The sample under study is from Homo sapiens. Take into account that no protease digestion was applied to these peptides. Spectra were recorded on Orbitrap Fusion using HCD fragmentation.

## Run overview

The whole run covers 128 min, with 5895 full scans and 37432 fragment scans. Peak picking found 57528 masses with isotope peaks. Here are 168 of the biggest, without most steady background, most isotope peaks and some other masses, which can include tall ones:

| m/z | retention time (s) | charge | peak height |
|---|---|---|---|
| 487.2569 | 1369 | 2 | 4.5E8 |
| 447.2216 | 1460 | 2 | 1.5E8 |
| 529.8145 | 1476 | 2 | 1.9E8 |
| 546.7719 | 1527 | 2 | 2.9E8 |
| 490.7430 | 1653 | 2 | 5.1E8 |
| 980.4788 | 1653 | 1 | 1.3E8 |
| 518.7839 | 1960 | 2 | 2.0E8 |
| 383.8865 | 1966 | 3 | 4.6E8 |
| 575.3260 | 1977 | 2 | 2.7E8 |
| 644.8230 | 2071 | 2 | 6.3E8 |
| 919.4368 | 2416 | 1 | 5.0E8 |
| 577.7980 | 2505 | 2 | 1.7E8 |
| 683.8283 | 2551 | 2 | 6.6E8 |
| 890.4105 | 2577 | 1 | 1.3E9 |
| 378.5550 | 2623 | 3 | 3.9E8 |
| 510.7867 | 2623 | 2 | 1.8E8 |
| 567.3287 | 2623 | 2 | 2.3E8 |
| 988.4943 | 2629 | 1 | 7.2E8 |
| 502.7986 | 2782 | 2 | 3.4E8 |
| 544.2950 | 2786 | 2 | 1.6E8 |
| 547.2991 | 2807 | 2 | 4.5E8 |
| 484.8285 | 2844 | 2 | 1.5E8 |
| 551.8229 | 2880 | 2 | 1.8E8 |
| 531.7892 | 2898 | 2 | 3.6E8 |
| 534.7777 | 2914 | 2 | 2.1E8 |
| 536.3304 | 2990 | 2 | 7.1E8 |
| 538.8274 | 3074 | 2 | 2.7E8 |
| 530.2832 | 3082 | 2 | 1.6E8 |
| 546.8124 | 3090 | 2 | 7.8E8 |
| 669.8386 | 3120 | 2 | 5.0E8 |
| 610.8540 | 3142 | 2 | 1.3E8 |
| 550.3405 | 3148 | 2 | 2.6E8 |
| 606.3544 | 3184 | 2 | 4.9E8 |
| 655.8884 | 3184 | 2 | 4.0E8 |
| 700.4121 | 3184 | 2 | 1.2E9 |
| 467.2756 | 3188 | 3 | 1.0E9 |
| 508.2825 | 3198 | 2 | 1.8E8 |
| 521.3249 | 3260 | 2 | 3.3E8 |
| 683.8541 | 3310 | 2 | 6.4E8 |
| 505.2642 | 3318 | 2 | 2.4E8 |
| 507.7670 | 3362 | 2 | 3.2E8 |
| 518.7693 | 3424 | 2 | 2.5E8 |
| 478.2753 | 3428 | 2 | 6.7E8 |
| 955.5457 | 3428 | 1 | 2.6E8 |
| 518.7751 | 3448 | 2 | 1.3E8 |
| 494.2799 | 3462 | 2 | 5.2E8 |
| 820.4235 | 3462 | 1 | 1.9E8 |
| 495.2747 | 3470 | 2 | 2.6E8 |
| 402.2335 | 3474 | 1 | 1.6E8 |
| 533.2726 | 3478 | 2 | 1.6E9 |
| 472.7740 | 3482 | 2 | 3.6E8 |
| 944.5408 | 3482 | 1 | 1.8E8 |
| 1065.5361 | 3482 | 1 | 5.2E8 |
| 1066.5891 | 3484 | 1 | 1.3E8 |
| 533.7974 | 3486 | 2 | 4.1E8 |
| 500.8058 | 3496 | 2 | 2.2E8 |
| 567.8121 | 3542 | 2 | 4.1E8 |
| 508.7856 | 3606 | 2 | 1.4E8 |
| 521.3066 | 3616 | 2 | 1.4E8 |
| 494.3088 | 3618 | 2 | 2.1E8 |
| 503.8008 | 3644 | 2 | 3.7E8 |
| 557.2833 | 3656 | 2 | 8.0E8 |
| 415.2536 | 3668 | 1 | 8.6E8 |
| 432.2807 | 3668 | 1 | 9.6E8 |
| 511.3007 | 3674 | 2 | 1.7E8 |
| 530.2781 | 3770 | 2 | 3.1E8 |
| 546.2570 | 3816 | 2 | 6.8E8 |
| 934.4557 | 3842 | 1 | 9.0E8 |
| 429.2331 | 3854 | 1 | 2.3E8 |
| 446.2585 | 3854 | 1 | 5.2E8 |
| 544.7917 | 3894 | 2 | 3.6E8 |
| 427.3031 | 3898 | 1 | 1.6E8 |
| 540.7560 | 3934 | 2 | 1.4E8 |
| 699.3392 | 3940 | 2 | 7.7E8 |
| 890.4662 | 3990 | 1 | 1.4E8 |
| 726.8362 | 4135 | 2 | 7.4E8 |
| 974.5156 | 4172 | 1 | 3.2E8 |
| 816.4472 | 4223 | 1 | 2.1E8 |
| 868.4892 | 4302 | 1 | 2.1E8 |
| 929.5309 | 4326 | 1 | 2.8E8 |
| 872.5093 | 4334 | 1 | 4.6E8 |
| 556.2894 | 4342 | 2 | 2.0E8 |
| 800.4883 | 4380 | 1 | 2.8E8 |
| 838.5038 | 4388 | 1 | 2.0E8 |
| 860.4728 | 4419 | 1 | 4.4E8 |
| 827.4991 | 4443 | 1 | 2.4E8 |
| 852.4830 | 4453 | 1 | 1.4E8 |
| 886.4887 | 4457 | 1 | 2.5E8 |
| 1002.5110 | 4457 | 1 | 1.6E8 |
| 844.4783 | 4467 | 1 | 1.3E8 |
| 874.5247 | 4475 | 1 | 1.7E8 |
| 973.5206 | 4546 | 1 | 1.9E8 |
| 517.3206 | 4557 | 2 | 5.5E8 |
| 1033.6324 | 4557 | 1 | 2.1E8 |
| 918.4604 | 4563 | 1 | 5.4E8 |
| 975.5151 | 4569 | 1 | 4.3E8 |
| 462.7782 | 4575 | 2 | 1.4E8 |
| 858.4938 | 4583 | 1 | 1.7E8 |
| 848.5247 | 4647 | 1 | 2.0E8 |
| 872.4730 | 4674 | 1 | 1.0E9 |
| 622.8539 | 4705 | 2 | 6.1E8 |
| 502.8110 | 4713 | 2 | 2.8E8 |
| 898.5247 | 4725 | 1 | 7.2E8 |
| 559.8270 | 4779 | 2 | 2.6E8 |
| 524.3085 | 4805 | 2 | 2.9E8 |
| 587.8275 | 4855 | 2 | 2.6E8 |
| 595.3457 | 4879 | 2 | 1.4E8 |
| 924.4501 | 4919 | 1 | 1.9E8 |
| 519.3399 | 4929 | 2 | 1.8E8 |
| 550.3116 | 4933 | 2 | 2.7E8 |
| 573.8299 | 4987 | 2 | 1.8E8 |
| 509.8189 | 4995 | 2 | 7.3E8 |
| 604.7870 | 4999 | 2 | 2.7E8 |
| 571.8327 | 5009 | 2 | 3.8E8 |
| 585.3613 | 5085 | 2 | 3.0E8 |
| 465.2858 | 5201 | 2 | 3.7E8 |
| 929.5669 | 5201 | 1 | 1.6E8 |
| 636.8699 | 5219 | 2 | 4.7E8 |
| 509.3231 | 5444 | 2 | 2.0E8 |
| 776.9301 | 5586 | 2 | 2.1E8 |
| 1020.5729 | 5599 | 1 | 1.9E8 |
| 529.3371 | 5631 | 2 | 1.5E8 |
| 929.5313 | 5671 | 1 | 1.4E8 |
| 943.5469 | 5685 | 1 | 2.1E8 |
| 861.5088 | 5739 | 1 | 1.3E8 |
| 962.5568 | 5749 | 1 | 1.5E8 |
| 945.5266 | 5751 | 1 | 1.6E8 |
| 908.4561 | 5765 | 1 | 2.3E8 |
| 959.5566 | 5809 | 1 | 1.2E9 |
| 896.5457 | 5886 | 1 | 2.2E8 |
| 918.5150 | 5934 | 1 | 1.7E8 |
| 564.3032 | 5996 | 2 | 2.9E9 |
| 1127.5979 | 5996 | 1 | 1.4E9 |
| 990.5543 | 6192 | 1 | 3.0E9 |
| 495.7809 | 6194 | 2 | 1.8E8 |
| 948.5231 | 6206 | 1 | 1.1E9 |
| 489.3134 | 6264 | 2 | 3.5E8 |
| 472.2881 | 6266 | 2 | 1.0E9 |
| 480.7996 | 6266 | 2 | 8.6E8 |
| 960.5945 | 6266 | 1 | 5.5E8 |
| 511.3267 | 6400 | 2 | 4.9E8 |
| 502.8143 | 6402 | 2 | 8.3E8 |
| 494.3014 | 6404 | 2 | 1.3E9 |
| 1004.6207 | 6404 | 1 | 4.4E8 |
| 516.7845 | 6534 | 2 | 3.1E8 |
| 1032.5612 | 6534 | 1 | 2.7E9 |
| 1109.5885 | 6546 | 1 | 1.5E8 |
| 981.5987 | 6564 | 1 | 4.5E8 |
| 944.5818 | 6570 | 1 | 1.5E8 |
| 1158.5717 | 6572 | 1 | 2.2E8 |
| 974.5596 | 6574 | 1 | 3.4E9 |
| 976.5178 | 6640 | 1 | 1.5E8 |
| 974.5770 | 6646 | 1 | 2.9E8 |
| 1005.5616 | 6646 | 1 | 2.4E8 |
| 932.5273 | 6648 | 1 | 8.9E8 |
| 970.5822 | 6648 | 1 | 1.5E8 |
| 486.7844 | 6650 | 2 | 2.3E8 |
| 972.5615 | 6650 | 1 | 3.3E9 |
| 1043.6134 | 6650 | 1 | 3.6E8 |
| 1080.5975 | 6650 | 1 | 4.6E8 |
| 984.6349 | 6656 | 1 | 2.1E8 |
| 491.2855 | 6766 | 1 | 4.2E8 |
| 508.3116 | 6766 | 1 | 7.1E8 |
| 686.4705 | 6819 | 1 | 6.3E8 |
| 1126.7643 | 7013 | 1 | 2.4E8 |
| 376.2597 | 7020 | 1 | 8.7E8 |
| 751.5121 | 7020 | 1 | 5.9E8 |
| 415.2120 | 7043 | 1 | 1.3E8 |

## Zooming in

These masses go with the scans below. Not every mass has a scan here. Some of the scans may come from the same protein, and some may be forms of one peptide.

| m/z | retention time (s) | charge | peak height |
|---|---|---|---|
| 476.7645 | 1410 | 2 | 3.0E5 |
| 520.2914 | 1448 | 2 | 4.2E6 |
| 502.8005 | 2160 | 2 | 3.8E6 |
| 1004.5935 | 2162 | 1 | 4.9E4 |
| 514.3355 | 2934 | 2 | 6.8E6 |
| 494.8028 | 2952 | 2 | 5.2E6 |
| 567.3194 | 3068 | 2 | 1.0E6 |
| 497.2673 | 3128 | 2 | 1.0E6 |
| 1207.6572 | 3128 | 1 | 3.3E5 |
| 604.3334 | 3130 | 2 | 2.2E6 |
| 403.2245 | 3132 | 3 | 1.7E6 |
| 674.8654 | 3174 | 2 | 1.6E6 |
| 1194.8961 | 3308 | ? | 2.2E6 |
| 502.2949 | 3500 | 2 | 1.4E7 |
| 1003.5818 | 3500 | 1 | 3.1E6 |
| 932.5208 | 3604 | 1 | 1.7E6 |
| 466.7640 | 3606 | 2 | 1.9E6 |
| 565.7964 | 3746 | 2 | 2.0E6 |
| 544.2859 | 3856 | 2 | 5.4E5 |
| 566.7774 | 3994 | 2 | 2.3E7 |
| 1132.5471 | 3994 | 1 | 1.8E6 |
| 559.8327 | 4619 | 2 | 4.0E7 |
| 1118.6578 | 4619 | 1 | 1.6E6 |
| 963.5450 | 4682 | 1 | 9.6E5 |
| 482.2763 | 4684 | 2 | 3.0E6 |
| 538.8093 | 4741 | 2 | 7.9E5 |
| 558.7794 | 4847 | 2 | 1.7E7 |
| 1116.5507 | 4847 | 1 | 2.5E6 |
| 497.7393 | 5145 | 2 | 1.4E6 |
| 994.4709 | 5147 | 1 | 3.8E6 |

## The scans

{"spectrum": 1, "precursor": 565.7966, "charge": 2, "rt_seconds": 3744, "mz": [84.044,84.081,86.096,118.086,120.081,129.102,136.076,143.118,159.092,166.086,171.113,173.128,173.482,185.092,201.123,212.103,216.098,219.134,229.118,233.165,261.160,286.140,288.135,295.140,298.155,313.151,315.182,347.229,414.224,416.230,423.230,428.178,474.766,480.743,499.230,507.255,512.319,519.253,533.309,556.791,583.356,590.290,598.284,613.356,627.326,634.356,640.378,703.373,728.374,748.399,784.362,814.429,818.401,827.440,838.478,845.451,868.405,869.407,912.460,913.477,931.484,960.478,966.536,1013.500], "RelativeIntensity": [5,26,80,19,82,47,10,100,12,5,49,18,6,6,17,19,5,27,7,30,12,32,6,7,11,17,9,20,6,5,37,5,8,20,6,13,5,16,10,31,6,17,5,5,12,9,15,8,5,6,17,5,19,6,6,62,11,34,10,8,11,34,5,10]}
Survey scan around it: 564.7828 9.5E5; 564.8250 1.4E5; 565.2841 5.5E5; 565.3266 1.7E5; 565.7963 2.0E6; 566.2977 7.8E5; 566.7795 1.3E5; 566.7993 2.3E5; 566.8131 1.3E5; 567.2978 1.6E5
Match: GLDPNTWKTV
Conf.: almost certain
Protein: Phosphatidylinositol transfer protein beta isoform (PITPNB, P48739)
Fragment ions: 143.118 is a2, 86.096 is immonium L/I, 845.451 is y7, 171.113 is b2, 423.230 is y7^2, 960.478 is y8, 286.140 is b3, 556.791 is precursor-H2O^2, 219.134 is y2, 84.081 is immonium K-NH3, 347.229 is y3, 480.743 is y8^2, 118.086 is y1, 212.103 is internal PN, 784.362 is b7, 201.123 is y2-H2O, 313.151 is internal PNT, 507.255 is b9^2, 627.326 is internal PNTWK, 159.092 is immonium W, 912.460 is b8, 1013.500 is b9, 533.309 is y4, 315.182 is internal WK, 634.356 is y5, 229.118 is internal LD, 295.140 is internal PNT-H2O, 414.224 is y7-H2O^2, 288.135 is internal TW, 827.440 is y7-H2O, 499.230 is internal PNTW, 748.399 is y6, 598.284 is b6, 428.178 is internal DPNT, 728.374 is internal PNTWKT, 216.098 is internal NT, 416.230 is internal TWK
Likely co-fragmented peptide: SLIDLAGSERA [z=2] - 519.253 is y5, 590.290 is y6, 613.356 is b6, 703.373 is y7, 818.401 is y8, 931.484 is y9

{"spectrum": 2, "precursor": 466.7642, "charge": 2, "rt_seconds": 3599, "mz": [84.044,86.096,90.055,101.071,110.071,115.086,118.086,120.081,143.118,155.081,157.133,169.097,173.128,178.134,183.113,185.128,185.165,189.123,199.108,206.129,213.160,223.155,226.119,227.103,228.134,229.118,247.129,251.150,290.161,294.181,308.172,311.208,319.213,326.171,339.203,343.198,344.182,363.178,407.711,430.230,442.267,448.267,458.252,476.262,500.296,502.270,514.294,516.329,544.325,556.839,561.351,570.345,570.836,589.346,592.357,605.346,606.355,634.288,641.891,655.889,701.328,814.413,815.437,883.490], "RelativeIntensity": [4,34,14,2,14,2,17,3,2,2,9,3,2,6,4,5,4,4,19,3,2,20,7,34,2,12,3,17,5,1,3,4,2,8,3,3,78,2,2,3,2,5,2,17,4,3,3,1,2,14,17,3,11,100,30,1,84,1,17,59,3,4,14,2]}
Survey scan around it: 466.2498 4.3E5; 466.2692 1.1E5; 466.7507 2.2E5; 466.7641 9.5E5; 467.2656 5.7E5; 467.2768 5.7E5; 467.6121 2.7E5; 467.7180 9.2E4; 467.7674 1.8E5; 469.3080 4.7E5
Match: HIGPAIPEV
Conf.: almost certain
Protein: Protein FAM91A1 (FAM91A1, Q658Y4) (or a close relative)
Fragment ions: 589.346 is b6, 344.182 is y3, 227.103 is internal PE, 86.096 is immonium L/I, 223.155 is a2, 199.108 is internal PE-CO, 118.086 is y1, 476.262 is b5, 561.351 is a6, 251.150 is b2, 110.071 is immonium H, 815.437 is b8, 229.118 is y2-H2O, 157.133 is internal AI-CO, 326.171 is y3-H2O, 226.119 is internal GPA, 448.267 is a5, 185.128 is internal AI, 290.161 is b3-H2O, 84.044 is immonium E-H2O, 247.129 is y2, 339.203 is internal IGPA, 308.172 is b3, 169.097 is internal PA, 155.081 is internal GP, 458.252 is precursor-NH3^2

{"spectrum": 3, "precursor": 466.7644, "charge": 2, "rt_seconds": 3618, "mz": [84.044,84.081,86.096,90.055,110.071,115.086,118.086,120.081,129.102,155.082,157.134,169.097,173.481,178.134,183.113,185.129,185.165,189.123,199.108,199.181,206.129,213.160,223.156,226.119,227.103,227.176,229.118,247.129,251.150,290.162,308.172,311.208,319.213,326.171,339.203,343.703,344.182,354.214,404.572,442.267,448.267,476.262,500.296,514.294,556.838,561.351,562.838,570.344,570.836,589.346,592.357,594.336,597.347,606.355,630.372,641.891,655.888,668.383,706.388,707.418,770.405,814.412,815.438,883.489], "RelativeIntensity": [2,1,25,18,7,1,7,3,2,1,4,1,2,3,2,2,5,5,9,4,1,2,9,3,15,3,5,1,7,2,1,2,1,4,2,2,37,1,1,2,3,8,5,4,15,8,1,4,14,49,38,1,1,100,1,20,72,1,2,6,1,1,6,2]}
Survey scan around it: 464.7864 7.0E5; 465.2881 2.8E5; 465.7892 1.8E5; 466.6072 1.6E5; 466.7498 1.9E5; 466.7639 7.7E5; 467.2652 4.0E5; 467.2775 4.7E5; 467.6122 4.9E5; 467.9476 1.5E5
Same precursor as scan 2 and at about the same time. Shared peaks include that scan's b2, b3, b5, b6, b8, y1, y2 and y3.
Match: HIGPAIPEV
Conf.: almost certain
Protein: Protein FAM91A1 (FAM91A1, Q658Y4) (or a close relative)
Fragment ions: 589.346 is b6, 344.182 is y3, 86.096 is immonium L/I, 223.156 is a2, 561.351 is a6, 476.262 is b5, 118.086 is y1, 251.150 is b2, 110.071 is immonium H, 815.438 is b8, 229.118 is y2-H2O, 326.171 is y3-H2O, 226.119 is internal GPA, 448.267 is a5, 290.162 is b3-H2O, 343.703 is b7^2, 84.044 is immonium E-H2O, 339.203 is internal IGPA, 247.129 is y2, 308.172 is b3, 668.383 is b7-H2O

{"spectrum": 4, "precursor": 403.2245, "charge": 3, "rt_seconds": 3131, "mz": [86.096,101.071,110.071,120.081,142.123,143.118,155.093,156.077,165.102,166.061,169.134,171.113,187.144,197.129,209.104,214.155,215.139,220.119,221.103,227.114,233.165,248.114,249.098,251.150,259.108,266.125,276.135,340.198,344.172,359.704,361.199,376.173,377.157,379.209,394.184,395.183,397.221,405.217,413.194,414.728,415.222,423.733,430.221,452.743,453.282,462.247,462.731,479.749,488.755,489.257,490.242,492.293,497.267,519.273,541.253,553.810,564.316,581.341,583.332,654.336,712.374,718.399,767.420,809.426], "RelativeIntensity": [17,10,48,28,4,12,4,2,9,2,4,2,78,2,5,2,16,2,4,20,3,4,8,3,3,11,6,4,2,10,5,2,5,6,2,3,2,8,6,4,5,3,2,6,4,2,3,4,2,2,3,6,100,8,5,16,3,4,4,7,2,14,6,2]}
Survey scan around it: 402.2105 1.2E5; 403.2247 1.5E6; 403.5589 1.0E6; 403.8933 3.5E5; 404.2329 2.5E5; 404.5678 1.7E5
Match: TLFQHQIIHA
Conf.: almost certain
Protein: Zinc finger protein 7 (ZNF7, P17097)
Fragment ions: 497.267 is y8^2, 187.144 is a2, 110.071 is immonium H, 120.081 is immonium F, 227.114 is y2, 86.096 is immonium L/I, 553.810 is y9^2, 215.139 is b2, 718.399 is y6, 266.125 is internal QH, 359.704 is y6^2, 101.071 is immonium Q, 379.209 is internal HQI, 492.293 is internal HQII, 413.194 is internal FQH, 276.135 is internal FQ, 415.222 is y7-NH3^2, 541.253 is internal FQHQ, 209.104 is y2-H2O, 581.341 is y5, 340.198 is y3, 453.282 is y4, 251.150 is internal IH, 423.733 is y7^2, 564.316 is y5-NH3, 489.257 is y8-NH3^2 isotope, 488.755 is y8-NH3^2, 197.129 is b2-H2O, 397.221 is precursor-H2O^3, 394.184 is internal QHQ

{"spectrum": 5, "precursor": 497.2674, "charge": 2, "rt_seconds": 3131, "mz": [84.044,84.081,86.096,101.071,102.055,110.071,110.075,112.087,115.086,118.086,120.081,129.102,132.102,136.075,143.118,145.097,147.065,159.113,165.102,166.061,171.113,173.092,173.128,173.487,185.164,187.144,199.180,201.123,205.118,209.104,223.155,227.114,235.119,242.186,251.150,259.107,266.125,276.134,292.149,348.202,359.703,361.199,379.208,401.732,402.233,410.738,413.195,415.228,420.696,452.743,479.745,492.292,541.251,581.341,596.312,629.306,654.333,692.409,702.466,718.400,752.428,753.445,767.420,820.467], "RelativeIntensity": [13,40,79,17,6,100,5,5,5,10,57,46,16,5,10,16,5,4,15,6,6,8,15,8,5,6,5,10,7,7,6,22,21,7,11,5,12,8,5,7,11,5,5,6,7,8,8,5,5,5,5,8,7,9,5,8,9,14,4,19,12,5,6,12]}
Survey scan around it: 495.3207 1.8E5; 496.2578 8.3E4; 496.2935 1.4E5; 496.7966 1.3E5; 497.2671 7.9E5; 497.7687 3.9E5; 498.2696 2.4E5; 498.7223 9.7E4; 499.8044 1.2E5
Compared with scan 4, the neutral mass is about 214.13 Da lighter. Recurring here: that scan's y2, y5, y6 and y6^2.
Match: FQHQIIHA
Conf.: highly likely
Protein: Zinc finger protein 7 (ZNF7, P17097)
Fragment ions: 110.071 is immonium H, 86.096 is immonium L/I, 120.081 is immonium F, 227.114 is y2, 718.400 is y6, 101.071 is immonium Q, 84.044 is immonium Q-NH3, 266.125 is internal QH, 359.703 is y6^2, 251.150 is internal IH, 654.333 is b5, 581.341 is y5, 492.292 is internal HQII, 413.195 is b3, 276.134 is b2, 209.104 is y2-H2O, 541.251 is b4, 767.420 is b6, 223.155 is internal IH-CO, 379.208 is internal HQI, 259.107 is b2-NH3, 452.743 is b7^2

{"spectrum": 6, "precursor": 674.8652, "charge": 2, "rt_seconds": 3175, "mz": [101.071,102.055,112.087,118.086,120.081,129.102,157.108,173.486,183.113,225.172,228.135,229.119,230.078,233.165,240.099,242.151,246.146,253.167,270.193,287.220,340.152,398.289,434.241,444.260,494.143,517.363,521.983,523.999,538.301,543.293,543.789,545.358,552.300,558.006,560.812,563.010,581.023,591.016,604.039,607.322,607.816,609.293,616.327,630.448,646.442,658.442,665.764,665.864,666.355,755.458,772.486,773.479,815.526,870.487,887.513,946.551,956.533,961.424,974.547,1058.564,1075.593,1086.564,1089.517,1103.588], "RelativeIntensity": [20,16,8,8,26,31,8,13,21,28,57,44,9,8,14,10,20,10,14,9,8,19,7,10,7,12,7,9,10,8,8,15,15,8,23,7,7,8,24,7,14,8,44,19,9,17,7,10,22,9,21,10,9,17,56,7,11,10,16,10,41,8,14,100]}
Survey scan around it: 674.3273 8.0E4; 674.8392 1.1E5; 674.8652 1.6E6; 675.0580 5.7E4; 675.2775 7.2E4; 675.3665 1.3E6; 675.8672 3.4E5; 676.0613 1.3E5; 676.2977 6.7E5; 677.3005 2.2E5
Match: RLKFLNDSEQV
Conf.: almost certain
Protein: Transmembrane and ubiquitin-like domain-containing protein 1 (TMUB1, Q9BVT8)
Fragment ions: 1103.588 is b9, 228.135 is y2-H2O, 887.513 is b7, 229.119 is y2-NH3, 616.327 is b10^2, 1075.593 is a9, 120.081 is immonium F, 666.355 is precursor-NH3^2, 772.486 is b6, 246.146 is y2, 101.071 is immonium Q, 630.448 is a5, 398.289 is b3, 870.487 is b7-NH3, 658.442 is b5, 974.547 is b8, 102.055 is immonium E, 545.358 is b4, 552.300 is b9^2, 607.816 is b10-NH3^2, 270.193 is b2, 517.363 is a4, 956.533 is b8-H2O, 444.260 is b7^2, 253.167 is b2-NH3, 665.864 is precursor-H2O^2, 755.458 is b6-NH3, 230.078 is internal ND, 1086.564 is b9-NH3, 112.087 is immonium R-NH3, 543.789 is b9-NH3^2, 118.086 is y1, 543.293 is b9-H2O^2, 607.322 is b10-H2O^2, 946.551 is a8

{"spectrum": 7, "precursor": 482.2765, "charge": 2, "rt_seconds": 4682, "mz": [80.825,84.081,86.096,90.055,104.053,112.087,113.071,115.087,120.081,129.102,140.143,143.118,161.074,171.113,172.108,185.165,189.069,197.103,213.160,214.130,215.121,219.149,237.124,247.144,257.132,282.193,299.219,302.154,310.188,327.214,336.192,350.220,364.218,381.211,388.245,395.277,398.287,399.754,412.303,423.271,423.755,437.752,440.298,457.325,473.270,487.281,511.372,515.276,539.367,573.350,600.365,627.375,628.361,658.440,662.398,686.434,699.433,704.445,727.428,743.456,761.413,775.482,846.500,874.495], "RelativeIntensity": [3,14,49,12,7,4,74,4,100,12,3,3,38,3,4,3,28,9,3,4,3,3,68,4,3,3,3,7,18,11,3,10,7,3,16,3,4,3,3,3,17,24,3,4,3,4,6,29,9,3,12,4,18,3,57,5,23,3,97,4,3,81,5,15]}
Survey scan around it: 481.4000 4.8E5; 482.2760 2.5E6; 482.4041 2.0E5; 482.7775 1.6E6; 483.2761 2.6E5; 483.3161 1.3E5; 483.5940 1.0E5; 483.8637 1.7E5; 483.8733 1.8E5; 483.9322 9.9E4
Match: GMLGRIVFA
Conf.: almost certain
Protein: RUS family member 1 (RUSF1, Q96GQ5)
Fragment ions: 120.081 is immonium F, 727.428 is b7, 775.482 is y7, 237.124 is y2, 662.398 is y6, 86.096 is immonium L/I, 161.074 is a2, 515.276 is b5, 189.069 is b2, 437.752 is b8^2, 699.433 is a7, 628.361 is b6, 388.245 is y7^2, 874.495 is b8, 600.365 is a6, 90.055 is y1, 327.214 is internal LGR, 302.154 is b3, 104.053 is immonium M, 364.218 is b7^2, 846.500 is a8, 487.281 is a5, 112.087 is immonium R-NH3, 214.130 is internal GR, 247.144 is internal VF, 219.149 is internal VF-CO, 473.270 is precursor-H2O^2, 143.118 is internal LG-CO, 185.165 is internal IV-CO, 171.113 is internal LG, 336.192 is y3, 213.160 is internal IV, 440.298 is internal LGRI

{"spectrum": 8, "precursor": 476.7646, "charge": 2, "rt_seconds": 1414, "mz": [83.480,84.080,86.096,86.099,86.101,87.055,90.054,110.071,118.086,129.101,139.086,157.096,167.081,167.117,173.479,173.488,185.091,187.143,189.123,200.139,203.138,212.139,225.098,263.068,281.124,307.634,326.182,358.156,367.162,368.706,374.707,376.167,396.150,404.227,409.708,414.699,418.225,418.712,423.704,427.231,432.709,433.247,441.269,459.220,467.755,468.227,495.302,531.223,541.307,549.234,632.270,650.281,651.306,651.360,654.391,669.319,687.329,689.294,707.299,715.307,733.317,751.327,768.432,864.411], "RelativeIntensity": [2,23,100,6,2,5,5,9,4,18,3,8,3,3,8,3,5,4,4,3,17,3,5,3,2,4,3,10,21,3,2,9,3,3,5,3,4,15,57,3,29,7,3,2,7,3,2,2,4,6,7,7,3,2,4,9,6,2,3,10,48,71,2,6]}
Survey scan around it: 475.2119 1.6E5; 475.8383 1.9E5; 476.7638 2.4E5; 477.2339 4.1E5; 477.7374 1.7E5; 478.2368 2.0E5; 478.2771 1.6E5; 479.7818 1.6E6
Match: SPNLKSHAV
Conf.: highly likely
Protein: Protein FAM91A1 (FAM91A1, Q658Y4)
Fragment ions: 86.096 is immonium L/I, 84.080 is immonium K-NH3, 110.071 is immonium H, 157.096 is a2, 433.247 is y8^2, 467.755 is precursor-H2O^2, 409.708 is b8-NH3^2, 87.055 is immonium N, 185.091 is b2, 418.225 is b8^2, 654.391 is y6, 189.123 is y2, 541.307 is y5, 118.086 is y1, 167.081 is b2-H2O, 326.182 is y3, 768.432 is y7, 281.124 is b3-H2O
Likely co-fragmented peptide: KM[+15.9949]DGTTTIA [z=2] - 90.054 is y1, 203.138 is y2, 549.234 is b5, 650.281 is b6, 751.327 is b7, 864.411 is b8

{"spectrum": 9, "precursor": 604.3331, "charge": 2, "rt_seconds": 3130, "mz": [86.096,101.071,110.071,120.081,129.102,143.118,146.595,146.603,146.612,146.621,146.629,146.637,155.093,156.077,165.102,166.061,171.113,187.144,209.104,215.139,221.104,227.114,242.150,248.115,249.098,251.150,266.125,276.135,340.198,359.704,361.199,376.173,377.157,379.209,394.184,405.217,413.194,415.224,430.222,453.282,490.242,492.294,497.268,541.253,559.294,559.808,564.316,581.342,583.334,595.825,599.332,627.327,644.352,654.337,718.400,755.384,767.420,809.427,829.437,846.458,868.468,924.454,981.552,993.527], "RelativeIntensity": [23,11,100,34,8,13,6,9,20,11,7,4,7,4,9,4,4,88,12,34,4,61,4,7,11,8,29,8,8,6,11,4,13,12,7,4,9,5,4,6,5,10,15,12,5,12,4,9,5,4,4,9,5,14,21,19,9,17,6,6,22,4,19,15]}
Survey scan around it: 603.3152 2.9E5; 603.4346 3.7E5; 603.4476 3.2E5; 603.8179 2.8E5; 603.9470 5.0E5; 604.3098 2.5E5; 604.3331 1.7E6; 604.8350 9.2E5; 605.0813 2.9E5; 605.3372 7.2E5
Same neutral mass as scan 4, in a different charge state and at about the same time. Shared peaks include scan 4's b2, y2, y3, y4, y5, y6, y6^2 and y8^2.
Match: TLFQHQIIHA
Conf.: almost certain
Protein: Zinc finger protein 7 (ZNF7, P17097)
Fragment ions: 110.071 is immonium H, 187.144 is a2, 227.114 is y2, 120.081 is immonium F, 215.139 is b2, 266.125 is internal QH, 86.096 is immonium L/I, 868.468 is b7, 718.400 is y6, 755.384 is b6, 981.552 is b8, 497.268 is y8^2, 993.527 is y8, 209.104 is y2-H2O, 541.253 is internal FQHQ, 379.209 is internal HQI, 559.808 is b9^2, 101.071 is immonium Q, 492.294 is internal HQII, 581.342 is y5, 413.194 is internal FQH, 627.327 is b5, 340.198 is y3, 251.150 is internal IH, 276.135 is internal FQ, 394.184 is internal QHQ, 359.704 is y6^2, 846.458 is y7, 453.282 is y4, 829.437 is y7-NH3, 415.224 is y7-NH3^2, 599.332 is a5, 564.316 is y5-NH3, 595.825 is precursor-NH3^2, 242.150 is internal QI

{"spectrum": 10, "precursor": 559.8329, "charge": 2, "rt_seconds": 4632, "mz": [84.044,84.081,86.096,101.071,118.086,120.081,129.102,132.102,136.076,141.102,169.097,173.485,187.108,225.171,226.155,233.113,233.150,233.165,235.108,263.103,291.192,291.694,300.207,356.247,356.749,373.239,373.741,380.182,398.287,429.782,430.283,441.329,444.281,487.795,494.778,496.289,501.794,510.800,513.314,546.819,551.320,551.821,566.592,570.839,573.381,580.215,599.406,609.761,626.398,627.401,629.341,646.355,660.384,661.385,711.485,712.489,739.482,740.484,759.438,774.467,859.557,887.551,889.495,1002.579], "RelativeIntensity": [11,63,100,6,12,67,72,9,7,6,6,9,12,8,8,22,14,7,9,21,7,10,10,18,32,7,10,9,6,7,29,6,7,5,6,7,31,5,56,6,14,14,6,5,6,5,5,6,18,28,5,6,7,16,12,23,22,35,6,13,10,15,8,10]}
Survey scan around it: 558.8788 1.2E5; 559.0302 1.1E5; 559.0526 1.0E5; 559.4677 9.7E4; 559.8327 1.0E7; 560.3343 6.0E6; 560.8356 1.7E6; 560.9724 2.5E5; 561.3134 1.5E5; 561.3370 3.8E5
Match: RLKDIIFDV
Conf.: almost certain
Protein: RNA ligase 1 (RLIG1, Q8N999)
Fragment ions: 86.096 is immonium L/I, 120.081 is immonium F, 84.081 is immonium K-NH3, 513.314 is b4, 233.113 is y2, 739.482 is b6, 626.398 is b5, 551.821 is precursor-NH3^2 isotope, 551.320 is precursor-NH3^2, 711.485 is a6, 118.086 is y1, 380.182 is y3, 496.289 is b4-NH3, 398.287 is b3

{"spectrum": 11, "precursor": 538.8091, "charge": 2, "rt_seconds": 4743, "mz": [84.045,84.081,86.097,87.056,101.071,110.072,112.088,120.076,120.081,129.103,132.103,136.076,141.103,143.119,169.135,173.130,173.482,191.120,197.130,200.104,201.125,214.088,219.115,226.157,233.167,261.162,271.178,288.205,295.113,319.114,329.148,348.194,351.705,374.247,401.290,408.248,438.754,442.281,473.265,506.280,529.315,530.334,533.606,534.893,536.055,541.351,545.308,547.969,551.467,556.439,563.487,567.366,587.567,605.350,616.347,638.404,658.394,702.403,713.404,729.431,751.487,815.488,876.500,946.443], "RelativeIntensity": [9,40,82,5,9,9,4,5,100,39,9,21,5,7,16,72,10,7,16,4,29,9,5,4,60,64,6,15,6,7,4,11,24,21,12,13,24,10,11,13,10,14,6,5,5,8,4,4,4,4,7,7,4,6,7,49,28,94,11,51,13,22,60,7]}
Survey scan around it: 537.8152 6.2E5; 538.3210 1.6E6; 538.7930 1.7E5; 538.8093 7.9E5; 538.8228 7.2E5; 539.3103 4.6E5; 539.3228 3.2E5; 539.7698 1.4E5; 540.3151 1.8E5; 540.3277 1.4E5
Match: SLFAQEIRL
Conf.: almost certain
Protein: Centrosomal protein 15 (CEP15, Q9HBI5)
Fragment ions: 120.081 is immonium F, 86.097 is immonium L/I, 173.130 is a2, 261.162 is internal LF, 876.500 is y7, 233.167 is internal LF-CO, 729.431 is y6, 201.125 is b2, 658.394 is y5, 438.754 is y7^2, 288.205 is y2, 530.334 is y4, 401.290 is y3, 348.194 is b3, 473.265 is b8^2, 84.045 is immonium E-H2O, 132.103 is y1, 101.071 is immonium Q, 191.120 is internal FA-CO, 271.178 is y2-NH3, 219.115 is internal FA, 329.148 is internal AQE, 200.104 is internal AQ, 112.088 is immonium R-NH3

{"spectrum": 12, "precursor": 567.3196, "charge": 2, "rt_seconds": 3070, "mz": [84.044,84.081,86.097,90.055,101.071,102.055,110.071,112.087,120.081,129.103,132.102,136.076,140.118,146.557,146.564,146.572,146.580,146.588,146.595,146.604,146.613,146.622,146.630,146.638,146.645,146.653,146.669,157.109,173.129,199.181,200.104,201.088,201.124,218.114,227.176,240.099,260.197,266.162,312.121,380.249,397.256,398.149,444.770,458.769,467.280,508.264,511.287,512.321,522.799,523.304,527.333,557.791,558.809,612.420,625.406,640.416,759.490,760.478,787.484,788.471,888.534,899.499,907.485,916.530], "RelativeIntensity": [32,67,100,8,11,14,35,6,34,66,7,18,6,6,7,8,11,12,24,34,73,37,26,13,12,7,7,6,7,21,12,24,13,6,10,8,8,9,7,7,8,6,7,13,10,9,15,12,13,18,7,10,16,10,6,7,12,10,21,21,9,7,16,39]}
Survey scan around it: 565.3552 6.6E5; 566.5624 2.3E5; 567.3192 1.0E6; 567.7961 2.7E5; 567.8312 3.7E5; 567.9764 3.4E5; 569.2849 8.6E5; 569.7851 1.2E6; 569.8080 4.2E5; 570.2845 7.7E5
Match: KLRELFEQA
Conf.: almost certain
Protein: Nuclear valosin-containing protein-like (NVL, O15381)
Fragment ions: 86.097 is immonium L/I, 84.081 is immonium K-NH3, 916.530 is b7, 120.081 is immonium F, 84.044 is immonium E-H2O, 201.088 is y2-NH3, 787.484 is b6, 558.809 is precursor-NH3^2, 102.055 is immonium E, 522.799 is b8^2, 458.769 is b7^2, 759.490 is a6, 512.321 is internal LREL, 200.104 is y2-H2O, 101.071 is immonium Q, 612.420 is a5, 888.534 is a7, 90.055 is y1, 640.416 is b5, 899.499 is b7-NH3, 527.333 is b4, 218.114 is y2, 112.087 is immonium R-NH3

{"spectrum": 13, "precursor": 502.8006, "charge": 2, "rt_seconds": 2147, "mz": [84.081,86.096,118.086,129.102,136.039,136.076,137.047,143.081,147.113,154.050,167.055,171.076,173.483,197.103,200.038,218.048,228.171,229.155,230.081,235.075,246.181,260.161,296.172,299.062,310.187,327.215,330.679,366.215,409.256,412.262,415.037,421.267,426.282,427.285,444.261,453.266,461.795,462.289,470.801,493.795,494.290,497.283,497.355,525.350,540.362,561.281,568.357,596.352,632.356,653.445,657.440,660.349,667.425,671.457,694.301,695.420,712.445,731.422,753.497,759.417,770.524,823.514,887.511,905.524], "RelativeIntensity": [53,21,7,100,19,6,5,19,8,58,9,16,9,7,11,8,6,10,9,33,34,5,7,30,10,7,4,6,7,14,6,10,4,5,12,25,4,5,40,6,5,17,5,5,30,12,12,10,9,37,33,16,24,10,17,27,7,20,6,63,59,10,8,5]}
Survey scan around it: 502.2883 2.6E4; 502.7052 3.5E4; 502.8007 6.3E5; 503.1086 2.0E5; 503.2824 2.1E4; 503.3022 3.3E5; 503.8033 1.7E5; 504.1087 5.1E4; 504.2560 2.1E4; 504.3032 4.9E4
Match: SM[+15.9949]LGRVVKV
Conf.: almost certain
Protein: Potassium voltage-gated channel subfamily KQT member 5 (KCNQ5, Q9NR82)
Fragment ions: 759.417 is b7, 770.524 is y7, 84.081 is immonium K-NH3, 470.801 is precursor-CH4SO^2, 246.181 is y2, 657.440 is y6, 235.075 is b2, 695.420 is b7-CH4SO, 86.096 is immonium L/I, 731.422 is a7, 497.283 is b5-CH4SO, 660.349 is b6, 171.076 is b2-CH4SO, 444.261 is b8^2, 561.281 is b5, 596.352 is b6-CH4SO, 823.514 is b8-CH4SO, 229.155 is y2-NH3, 632.356 is a6, 887.511 is b8, 118.086 is y1, 327.215 is internal LGR, 493.795 is precursor-H2O^2, 228.171 is y2-H2O, 753.497 is y7-NH3, 494.290 is precursor-NH3^2, 426.282 is internal LGRV, 330.679 is b6^2

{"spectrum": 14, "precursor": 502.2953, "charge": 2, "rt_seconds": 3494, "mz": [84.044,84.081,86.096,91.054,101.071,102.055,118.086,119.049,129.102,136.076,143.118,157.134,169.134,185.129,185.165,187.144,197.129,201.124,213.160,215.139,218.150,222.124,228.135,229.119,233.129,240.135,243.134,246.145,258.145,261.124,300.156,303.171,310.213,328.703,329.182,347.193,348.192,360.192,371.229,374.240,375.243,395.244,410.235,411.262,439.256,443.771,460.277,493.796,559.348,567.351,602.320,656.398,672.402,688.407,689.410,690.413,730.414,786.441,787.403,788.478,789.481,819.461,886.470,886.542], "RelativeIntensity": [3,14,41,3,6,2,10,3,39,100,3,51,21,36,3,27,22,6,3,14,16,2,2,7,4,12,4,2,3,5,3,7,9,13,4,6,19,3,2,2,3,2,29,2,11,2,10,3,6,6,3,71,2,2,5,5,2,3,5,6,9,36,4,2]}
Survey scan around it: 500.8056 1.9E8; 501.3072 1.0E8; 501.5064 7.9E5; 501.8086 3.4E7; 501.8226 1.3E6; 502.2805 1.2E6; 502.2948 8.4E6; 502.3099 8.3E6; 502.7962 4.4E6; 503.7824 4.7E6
Match: ALYPVLEKA
Conf.: almost certain
Protein: TELO2-interacting protein 1 homolog (TTI1, O43156)
Fragment ions: 136.076 is immonium Y, 656.398 is y6, 157.134 is a2, 86.096 is immonium L/I, 819.461 is y7, 185.129 is b2, 410.235 is y7^2, 197.129 is internal PV, 169.134 is internal PV-CO, 348.192 is b3, 218.150 is y2, 84.081 is immonium K-NH3, 215.139 is internal LE-CO, 328.703 is y6^2, 240.135 is internal EK-H2O, 439.256 is internal PVLE, 460.277 is y4, 310.213 is internal PVL, 347.193 is y3, 559.348 is y5, 567.351 is internal PVLEK, 201.124 is y2-NH3, 261.124 is internal YP, 329.182 is y3-H2O, 243.134 is internal LE, 233.129 is internal YP-CO, 84.044 is immonium E-H2O, 213.160 is internal VL, 786.441 is b7, 185.165 is internal VL-CO, 258.145 is internal EK, 360.192 is internal YPV, 102.055 is immonium E, 371.229 is internal LEK

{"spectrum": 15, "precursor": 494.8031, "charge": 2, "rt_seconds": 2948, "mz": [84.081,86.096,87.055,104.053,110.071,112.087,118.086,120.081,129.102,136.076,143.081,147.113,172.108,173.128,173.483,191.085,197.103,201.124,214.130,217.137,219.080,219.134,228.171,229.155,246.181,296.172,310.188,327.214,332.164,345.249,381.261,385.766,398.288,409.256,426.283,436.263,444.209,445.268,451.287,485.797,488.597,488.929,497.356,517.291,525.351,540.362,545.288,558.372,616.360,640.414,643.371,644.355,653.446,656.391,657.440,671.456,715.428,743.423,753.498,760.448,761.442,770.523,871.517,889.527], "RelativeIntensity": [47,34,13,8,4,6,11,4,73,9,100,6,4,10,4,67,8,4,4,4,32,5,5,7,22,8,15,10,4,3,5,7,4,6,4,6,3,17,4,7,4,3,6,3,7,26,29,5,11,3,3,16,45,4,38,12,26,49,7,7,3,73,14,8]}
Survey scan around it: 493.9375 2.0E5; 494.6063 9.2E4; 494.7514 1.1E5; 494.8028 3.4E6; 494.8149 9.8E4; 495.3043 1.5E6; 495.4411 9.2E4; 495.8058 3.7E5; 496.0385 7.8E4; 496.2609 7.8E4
Relative to scan 13, this peptide measures about 16.00 Da lighter. The peaks in common include that scan's y1, y2, y6 and y7. Shifted by that mass: scan 13's b2 to 219.080, b5 to 545.288, b6 to 644.355, b7 to 743.423, b8 to 871.517.
Match: SMLGRVVKV
Conf.: almost certain
Protein: Potassium voltage-gated channel subfamily KQT member 5 (KCNQ5, Q9NR82)
Fragment ions: 770.523 is y7, 191.085 is a2, 743.423 is b7, 84.081 is immonium K-NH3, 657.440 is y6, 86.096 is immonium L/I, 219.080 is b2, 545.288 is b5, 715.428 is a7, 246.181 is y2, 644.355 is b6, 871.517 is b8, 616.360 is a6, 118.086 is y1, 327.214 is internal LGR, 104.053 is immonium M, 385.766 is y7^2, 485.797 is precursor-H2O^2, 229.155 is y2-NH3, 753.498 is y7-NH3, 436.263 is b8^2, 112.087 is immonium R-NH3, 228.171 is y2-H2O, 214.130 is internal GR, 451.287 is y8^2, 332.164 is b3, 426.283 is internal LGRV, 517.291 is a5, 345.249 is y3, 640.414 is y6-NH3

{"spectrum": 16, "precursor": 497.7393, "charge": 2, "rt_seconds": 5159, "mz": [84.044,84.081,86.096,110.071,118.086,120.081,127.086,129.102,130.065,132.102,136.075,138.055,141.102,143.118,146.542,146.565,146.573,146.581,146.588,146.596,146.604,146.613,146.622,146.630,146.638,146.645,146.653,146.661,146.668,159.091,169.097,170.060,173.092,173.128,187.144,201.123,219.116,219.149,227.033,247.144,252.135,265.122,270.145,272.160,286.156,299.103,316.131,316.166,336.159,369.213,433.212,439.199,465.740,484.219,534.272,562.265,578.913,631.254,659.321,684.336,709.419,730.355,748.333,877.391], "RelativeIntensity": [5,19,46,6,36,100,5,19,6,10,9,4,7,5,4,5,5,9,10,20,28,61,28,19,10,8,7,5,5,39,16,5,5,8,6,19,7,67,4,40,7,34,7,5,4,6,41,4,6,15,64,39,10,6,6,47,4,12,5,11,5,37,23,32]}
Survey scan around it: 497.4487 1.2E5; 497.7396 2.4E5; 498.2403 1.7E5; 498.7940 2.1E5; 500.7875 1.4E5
Match: FVWEPAM[+15.9949]V
Conf.: almost certain
Protein: T-complex protein 1 subunit eta (CCT7, Q99832)
Fragment ions: 120.081 is immonium F, 219.149 is a2, 433.212 is y4, 562.265 is b4, 316.131 is internal WE, 247.144 is b2, 159.091 is immonium W, 730.355 is b6, 118.086 is y1, 265.122 is y2, 877.391 is b7, 748.333 is y6, 201.123 is y2-CH4SO, 169.097 is internal PA, 369.213 is y4-CH4SO, 684.336 is y6-CH4SO, 465.740 is precursor-CH4SO^2, 141.102 is internal PA-CO, 534.272 is a4, 336.159 is y3, 484.219 is internal WEPA, 659.321 is b5, 272.160 is y3-CH4SO, 84.044 is immonium E-H2O, 286.156 is internal VW

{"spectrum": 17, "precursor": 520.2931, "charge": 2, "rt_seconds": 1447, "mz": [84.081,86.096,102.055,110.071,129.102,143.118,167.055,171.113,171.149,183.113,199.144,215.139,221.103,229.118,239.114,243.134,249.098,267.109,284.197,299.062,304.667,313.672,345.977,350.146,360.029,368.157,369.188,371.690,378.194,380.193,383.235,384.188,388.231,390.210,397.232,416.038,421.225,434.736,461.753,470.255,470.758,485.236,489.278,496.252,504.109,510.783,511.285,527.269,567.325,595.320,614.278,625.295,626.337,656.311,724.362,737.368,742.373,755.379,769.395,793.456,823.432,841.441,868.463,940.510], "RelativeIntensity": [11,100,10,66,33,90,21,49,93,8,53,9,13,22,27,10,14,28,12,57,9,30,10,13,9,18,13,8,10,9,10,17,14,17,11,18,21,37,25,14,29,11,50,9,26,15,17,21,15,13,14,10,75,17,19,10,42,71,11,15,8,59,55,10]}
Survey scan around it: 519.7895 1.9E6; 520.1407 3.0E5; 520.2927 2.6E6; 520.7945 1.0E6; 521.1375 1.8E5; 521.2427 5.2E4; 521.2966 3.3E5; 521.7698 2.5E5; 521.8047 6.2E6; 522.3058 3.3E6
Match: VVVKETHEV
Conf.: almost certain
Protein: RUS family member 1 (RUSF1, Q96GQ5)
Fragment ions: 171.149 is a2, 110.071 is immonium H, 841.441 is y7, 199.144 is b2, 742.373 is y6, 470.758 is y8^2, 461.753 is b8^2, 229.118 is y2-H2O, 421.225 is y7^2, 724.362 is y6-H2O, 368.157 is internal ETH, 384.188 is y3, 511.285 is precursor-H2O^2, 793.456 is b7, 614.278 is y5, 388.231 is b7-H2O^2, 350.146 is internal ETH-H2O, 84.081 is immonium K-NH3, 397.232 is b7^2, 485.236 is y4, 102.055 is immonium E, 940.510 is y8, 496.252 is internal KETH, 823.432 is y7-H2O, 371.690 is y6^2
Likely co-fragmented peptide: AVIEHTNRV [z=2] - 171.113 is b2, 284.197 is b3, 489.278 is y4, 626.337 is y5, 755.379 is y6, 868.463 is y7

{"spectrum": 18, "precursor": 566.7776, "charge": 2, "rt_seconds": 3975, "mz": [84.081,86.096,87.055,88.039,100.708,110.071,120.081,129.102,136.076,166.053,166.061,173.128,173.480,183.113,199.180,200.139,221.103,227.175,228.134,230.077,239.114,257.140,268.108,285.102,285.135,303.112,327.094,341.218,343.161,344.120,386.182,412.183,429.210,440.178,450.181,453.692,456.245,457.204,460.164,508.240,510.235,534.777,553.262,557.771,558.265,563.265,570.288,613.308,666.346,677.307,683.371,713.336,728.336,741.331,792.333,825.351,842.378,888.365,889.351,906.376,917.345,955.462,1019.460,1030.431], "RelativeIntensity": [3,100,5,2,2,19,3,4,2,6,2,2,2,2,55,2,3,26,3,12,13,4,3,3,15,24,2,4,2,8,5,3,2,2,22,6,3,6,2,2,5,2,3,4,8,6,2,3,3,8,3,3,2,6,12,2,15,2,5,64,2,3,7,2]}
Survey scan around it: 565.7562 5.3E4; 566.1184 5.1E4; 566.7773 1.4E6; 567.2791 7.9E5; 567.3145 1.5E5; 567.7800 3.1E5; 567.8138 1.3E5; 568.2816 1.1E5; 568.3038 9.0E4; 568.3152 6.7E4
Match: LLNDNIFHM[+15.9949]
Conf.: almost certain
Protein: Retinoblastoma-associated protein (RB1, P06400)
Fragment ions: 86.096 is immonium L/I, 906.376 is y7, 199.180 is a2, 227.175 is b2, 303.112 is y2, 450.181 is y3, 110.071 is immonium H, 842.378 is y7-CH4SO, 285.135 is internal FH, 239.114 is y2-CH4SO, 230.077 is internal ND, 792.333 is y6, 558.265 is precursor-NH3^2, 677.307 is y5, 344.120 is internal NDN, 1019.460 is y8, 166.053 is y1, 563.265 is y4, 457.204 is internal LNDN, 453.692 is y7^2, 889.351 is y7-NH3, 510.235 is y8^2, 386.182 is y3-CH4SO, 87.055 is immonium N, 557.771 is precursor-H2O^2, 257.140 is internal FH-CO, 341.218 is b3, 228.134 is internal LN, 120.081 is immonium F, 683.371 is b6, 456.245 is b4, 613.308 is y5-CH4SO, 955.462 is y8-CH4SO, 666.346 is b6-NH3, 553.262 is b5-NH3, 285.102 is y2-H2O, 343.161 is internal LND, 200.139 is internal LN-CO, 570.288 is b5, 88.039 is immonium D, 534.777 is precursor-CH4SO^2, 728.336 is y6-CH4SO, 888.365 is y7-H2O

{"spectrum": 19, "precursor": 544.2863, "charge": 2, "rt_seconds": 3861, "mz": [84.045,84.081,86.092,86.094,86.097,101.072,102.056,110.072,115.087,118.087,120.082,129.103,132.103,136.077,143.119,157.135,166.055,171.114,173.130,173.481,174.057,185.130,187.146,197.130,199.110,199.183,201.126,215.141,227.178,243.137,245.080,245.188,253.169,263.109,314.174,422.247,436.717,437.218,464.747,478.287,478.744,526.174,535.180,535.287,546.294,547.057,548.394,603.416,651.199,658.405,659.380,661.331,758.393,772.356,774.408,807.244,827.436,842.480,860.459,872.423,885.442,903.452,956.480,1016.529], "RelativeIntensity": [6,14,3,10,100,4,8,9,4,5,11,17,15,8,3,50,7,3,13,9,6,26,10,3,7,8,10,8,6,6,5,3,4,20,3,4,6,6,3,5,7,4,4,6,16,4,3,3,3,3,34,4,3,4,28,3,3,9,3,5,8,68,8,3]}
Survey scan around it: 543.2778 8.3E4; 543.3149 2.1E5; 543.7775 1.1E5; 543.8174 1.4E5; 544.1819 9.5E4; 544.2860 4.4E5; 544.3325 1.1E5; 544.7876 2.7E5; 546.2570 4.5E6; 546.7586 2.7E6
Match: ALEDIREEL
Conf.: highly likely
Competing matches: ALEDIEREI - less likely
Different peptides fit this precursor.
Protein: Nuclear valosin-containing protein-like (NVL, O15381)
Fragment ions (first sequence): 86.097 is immonium L/I, 903.452 is y7, 157.135 is a2, 659.380 is y5, 774.408 is y6, 185.130 is b2, 546.294 is y4, 132.103 is y1, 956.480 is b8, 885.442 is y7-H2O, 102.056 is immonium E, 478.744 is b8^2, 243.137 is y2-H2O, 84.045 is immonium E-H2O, 535.287 is precursor-H2O^2, 245.080 is internal ED, 314.174 is b3, 827.436 is b7, 1016.529 is y8

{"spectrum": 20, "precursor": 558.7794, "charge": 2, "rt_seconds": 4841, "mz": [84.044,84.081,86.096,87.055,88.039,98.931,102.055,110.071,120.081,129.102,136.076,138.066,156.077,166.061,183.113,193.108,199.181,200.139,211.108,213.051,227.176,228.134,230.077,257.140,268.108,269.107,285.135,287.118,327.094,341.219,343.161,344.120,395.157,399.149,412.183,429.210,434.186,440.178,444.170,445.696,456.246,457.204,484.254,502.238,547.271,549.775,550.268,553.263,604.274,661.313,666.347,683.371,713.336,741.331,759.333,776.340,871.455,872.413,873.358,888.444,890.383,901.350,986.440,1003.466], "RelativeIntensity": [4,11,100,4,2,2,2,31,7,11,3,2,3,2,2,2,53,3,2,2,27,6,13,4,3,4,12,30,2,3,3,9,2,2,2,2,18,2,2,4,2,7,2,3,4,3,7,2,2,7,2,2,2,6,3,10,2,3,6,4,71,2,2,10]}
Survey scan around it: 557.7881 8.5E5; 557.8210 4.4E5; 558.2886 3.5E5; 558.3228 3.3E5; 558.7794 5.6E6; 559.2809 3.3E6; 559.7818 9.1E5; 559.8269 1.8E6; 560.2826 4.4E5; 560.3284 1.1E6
Relative to scan 18, the neutral mass is about 16.00 Da lighter. Shared peaks include scan 18's b2, b3, b4 and b6. Shifted by that mass: scan 18's y2 to 287.118, y3 to 434.186, y4 to 547.271, y5 to 661.313, y6 to 776.340.
Match: LLNDNIFHM
Conf.: almost certain
Protein: Retinoblastoma-associated protein (RB1, P06400)
Fragment ions: 86.096 is immonium L/I, 890.383 is y7, 199.181 is a2, 110.071 is immonium H, 287.118 is y2, 227.176 is b2, 434.186 is y3, 230.077 is internal ND, 285.135 is internal FH, 776.340 is y6, 1003.466 is y8, 344.120 is internal NDN, 550.268 is precursor-NH3^2, 661.313 is y5, 120.081 is immonium F, 457.204 is internal LNDN, 228.134 is internal LN, 873.358 is y7-NH3, 547.271 is y4, 445.696 is y7^2, 87.055 is immonium N, 257.140 is internal FH-CO, 269.107 is y2-H2O, 502.238 is y8^2, 200.139 is internal LN-CO, 341.219 is b3, 343.161 is internal LND, 549.775 is precursor-H2O^2, 484.254 is b8^2, 88.039 is immonium D, 986.440 is y8-NH3, 666.347 is b6-NH3, 683.371 is b6, 456.246 is b4, 553.263 is b5-NH3

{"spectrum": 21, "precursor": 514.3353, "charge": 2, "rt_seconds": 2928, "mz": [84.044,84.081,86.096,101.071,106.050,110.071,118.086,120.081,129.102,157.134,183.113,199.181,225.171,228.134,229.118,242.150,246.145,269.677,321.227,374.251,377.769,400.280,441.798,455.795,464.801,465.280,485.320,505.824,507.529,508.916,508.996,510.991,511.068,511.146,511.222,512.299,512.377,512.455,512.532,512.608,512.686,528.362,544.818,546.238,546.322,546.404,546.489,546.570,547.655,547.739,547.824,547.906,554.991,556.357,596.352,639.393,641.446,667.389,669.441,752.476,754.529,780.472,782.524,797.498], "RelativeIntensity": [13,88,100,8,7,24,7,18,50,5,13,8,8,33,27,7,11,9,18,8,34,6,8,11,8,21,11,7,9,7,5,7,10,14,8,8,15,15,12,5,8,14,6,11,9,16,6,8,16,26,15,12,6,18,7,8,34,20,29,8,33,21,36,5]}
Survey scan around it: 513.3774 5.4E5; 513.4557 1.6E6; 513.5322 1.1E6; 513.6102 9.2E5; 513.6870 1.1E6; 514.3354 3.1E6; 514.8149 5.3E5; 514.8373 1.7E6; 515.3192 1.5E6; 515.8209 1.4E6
Match: RLSKALIQV
Conf.: almost certain
Protein: TELO2-interacting protein 1 homolog (TTI1, O43156)
Fragment ions: 86.096 is immonium L/I, 84.081 is immonium K-NH3, 782.524 is b7, 641.446 is a6, 228.134 is y2-H2O, 754.529 is a7, 669.441 is b6, 229.118 is y2-NH3, 556.357 is b5, 528.362 is a5, 84.044 is immonium Q-NH3, 246.145 is y2, 485.320 is b4, 455.795 is b8^2, 269.677 is b5-H2O^2, 101.071 is immonium Q, 118.086 is y1, 505.824 is precursor-NH3^2

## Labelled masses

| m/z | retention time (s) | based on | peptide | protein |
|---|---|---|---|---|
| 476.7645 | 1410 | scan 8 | SPNLKSHAV | FAM91A1 |
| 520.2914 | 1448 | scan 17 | VVVKETHEV | RUSF1 |
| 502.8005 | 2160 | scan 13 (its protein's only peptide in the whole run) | SM[+15.9949]LGRVVKV | KCNQ5 (rests on one peptide) |
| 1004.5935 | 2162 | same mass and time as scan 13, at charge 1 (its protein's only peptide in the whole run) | SM[+15.9949]LGRVVKV | KCNQ5 (rests on one peptide) |
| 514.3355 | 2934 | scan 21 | RLSKALIQV | TTI1 |
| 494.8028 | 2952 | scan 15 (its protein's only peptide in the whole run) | SMLGRVVKV | KCNQ5 (rests on one peptide) |
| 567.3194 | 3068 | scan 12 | KLRELFEQA | NVL |
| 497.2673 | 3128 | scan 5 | FQHQIIHA | ZNF7 |
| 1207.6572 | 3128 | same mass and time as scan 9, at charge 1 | TLFQHQIIHA | ZNF7 |
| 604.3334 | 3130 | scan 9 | TLFQHQIIHA | ZNF7 |
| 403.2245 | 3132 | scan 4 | TLFQHQIIHA | ZNF7 |
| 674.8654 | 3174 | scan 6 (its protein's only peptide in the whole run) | RLKFLNDSEQV | TMUB1 (rests on one peptide) |
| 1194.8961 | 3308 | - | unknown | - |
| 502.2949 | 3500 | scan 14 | ALYPVLEKA | TTI1 |
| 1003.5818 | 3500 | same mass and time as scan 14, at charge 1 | ALYPVLEKA | TTI1 |
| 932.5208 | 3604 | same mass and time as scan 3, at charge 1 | HIGPAIPEV | FAM91A1 (or a close relative) |
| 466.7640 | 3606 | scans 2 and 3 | HIGPAIPEV | FAM91A1 (or a close relative) |
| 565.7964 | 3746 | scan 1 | GLDPNTWKTV | PITPNB |
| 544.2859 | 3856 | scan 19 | ALEDIREEL | NVL |
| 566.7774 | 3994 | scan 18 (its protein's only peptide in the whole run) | LLNDNIFHM[+15.9949] | RB1 (rests on one peptide) |
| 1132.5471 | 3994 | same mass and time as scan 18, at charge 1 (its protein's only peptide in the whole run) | LLNDNIFHM[+15.9949] | RB1 (rests on one peptide) |
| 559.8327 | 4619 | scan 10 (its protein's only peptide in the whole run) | RLKDIIFDV | RLIG1 (rests on one peptide) |
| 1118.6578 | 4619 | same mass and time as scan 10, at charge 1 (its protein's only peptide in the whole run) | RLKDIIFDV | RLIG1 (rests on one peptide) |
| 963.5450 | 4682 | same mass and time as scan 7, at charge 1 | GMLGRIVFA | RUSF1 |
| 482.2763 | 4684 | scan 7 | GMLGRIVFA | RUSF1 |
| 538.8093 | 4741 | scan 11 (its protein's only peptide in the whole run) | SLFAQEIRL | CEP15 (rests on one peptide) |
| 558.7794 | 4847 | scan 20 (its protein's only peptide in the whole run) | LLNDNIFHM | RB1 (rests on one peptide) |
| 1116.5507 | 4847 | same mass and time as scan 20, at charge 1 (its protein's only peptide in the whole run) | LLNDNIFHM | RB1 (rests on one peptide) |
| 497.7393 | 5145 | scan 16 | FVWEPAM[+15.9949]V | CCT7 |
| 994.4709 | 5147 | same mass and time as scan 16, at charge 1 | FVWEPAM[+15.9949]V | CCT7 |

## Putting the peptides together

- Scans 2, 3 and 8: 2 peptides of Protein FAM91A1 (FAM91A1, Q658Y4). These scans cover residues 396-404 and 521-529 of its 838 residues. 1 of the peptides could also come from a close relative.
- Scans 4, 5 and 9: 2 peptides of Zinc finger protein 7 (ZNF7, P17097). These scans cover residues 567-576 of its 686 residues.
- Scans 7 and 17: 2 peptides of RUS family member 1 (RUSF1, Q96GQ5). These scans cover residues 142-150 and 418-426 of its 468 residues.
- Scans 12 and 19: 2 peptides of Nuclear valosin-containing protein-like (NVL, O15381). These scans cover residues 345-353 and 585-593 of its 856 residues.
- Scans 14 and 21: 2 peptides of TELO2-interacting protein 1 homolog (TTI1, O43156). These scans cover residues 427-435 and 652-660 of its 1089 residues.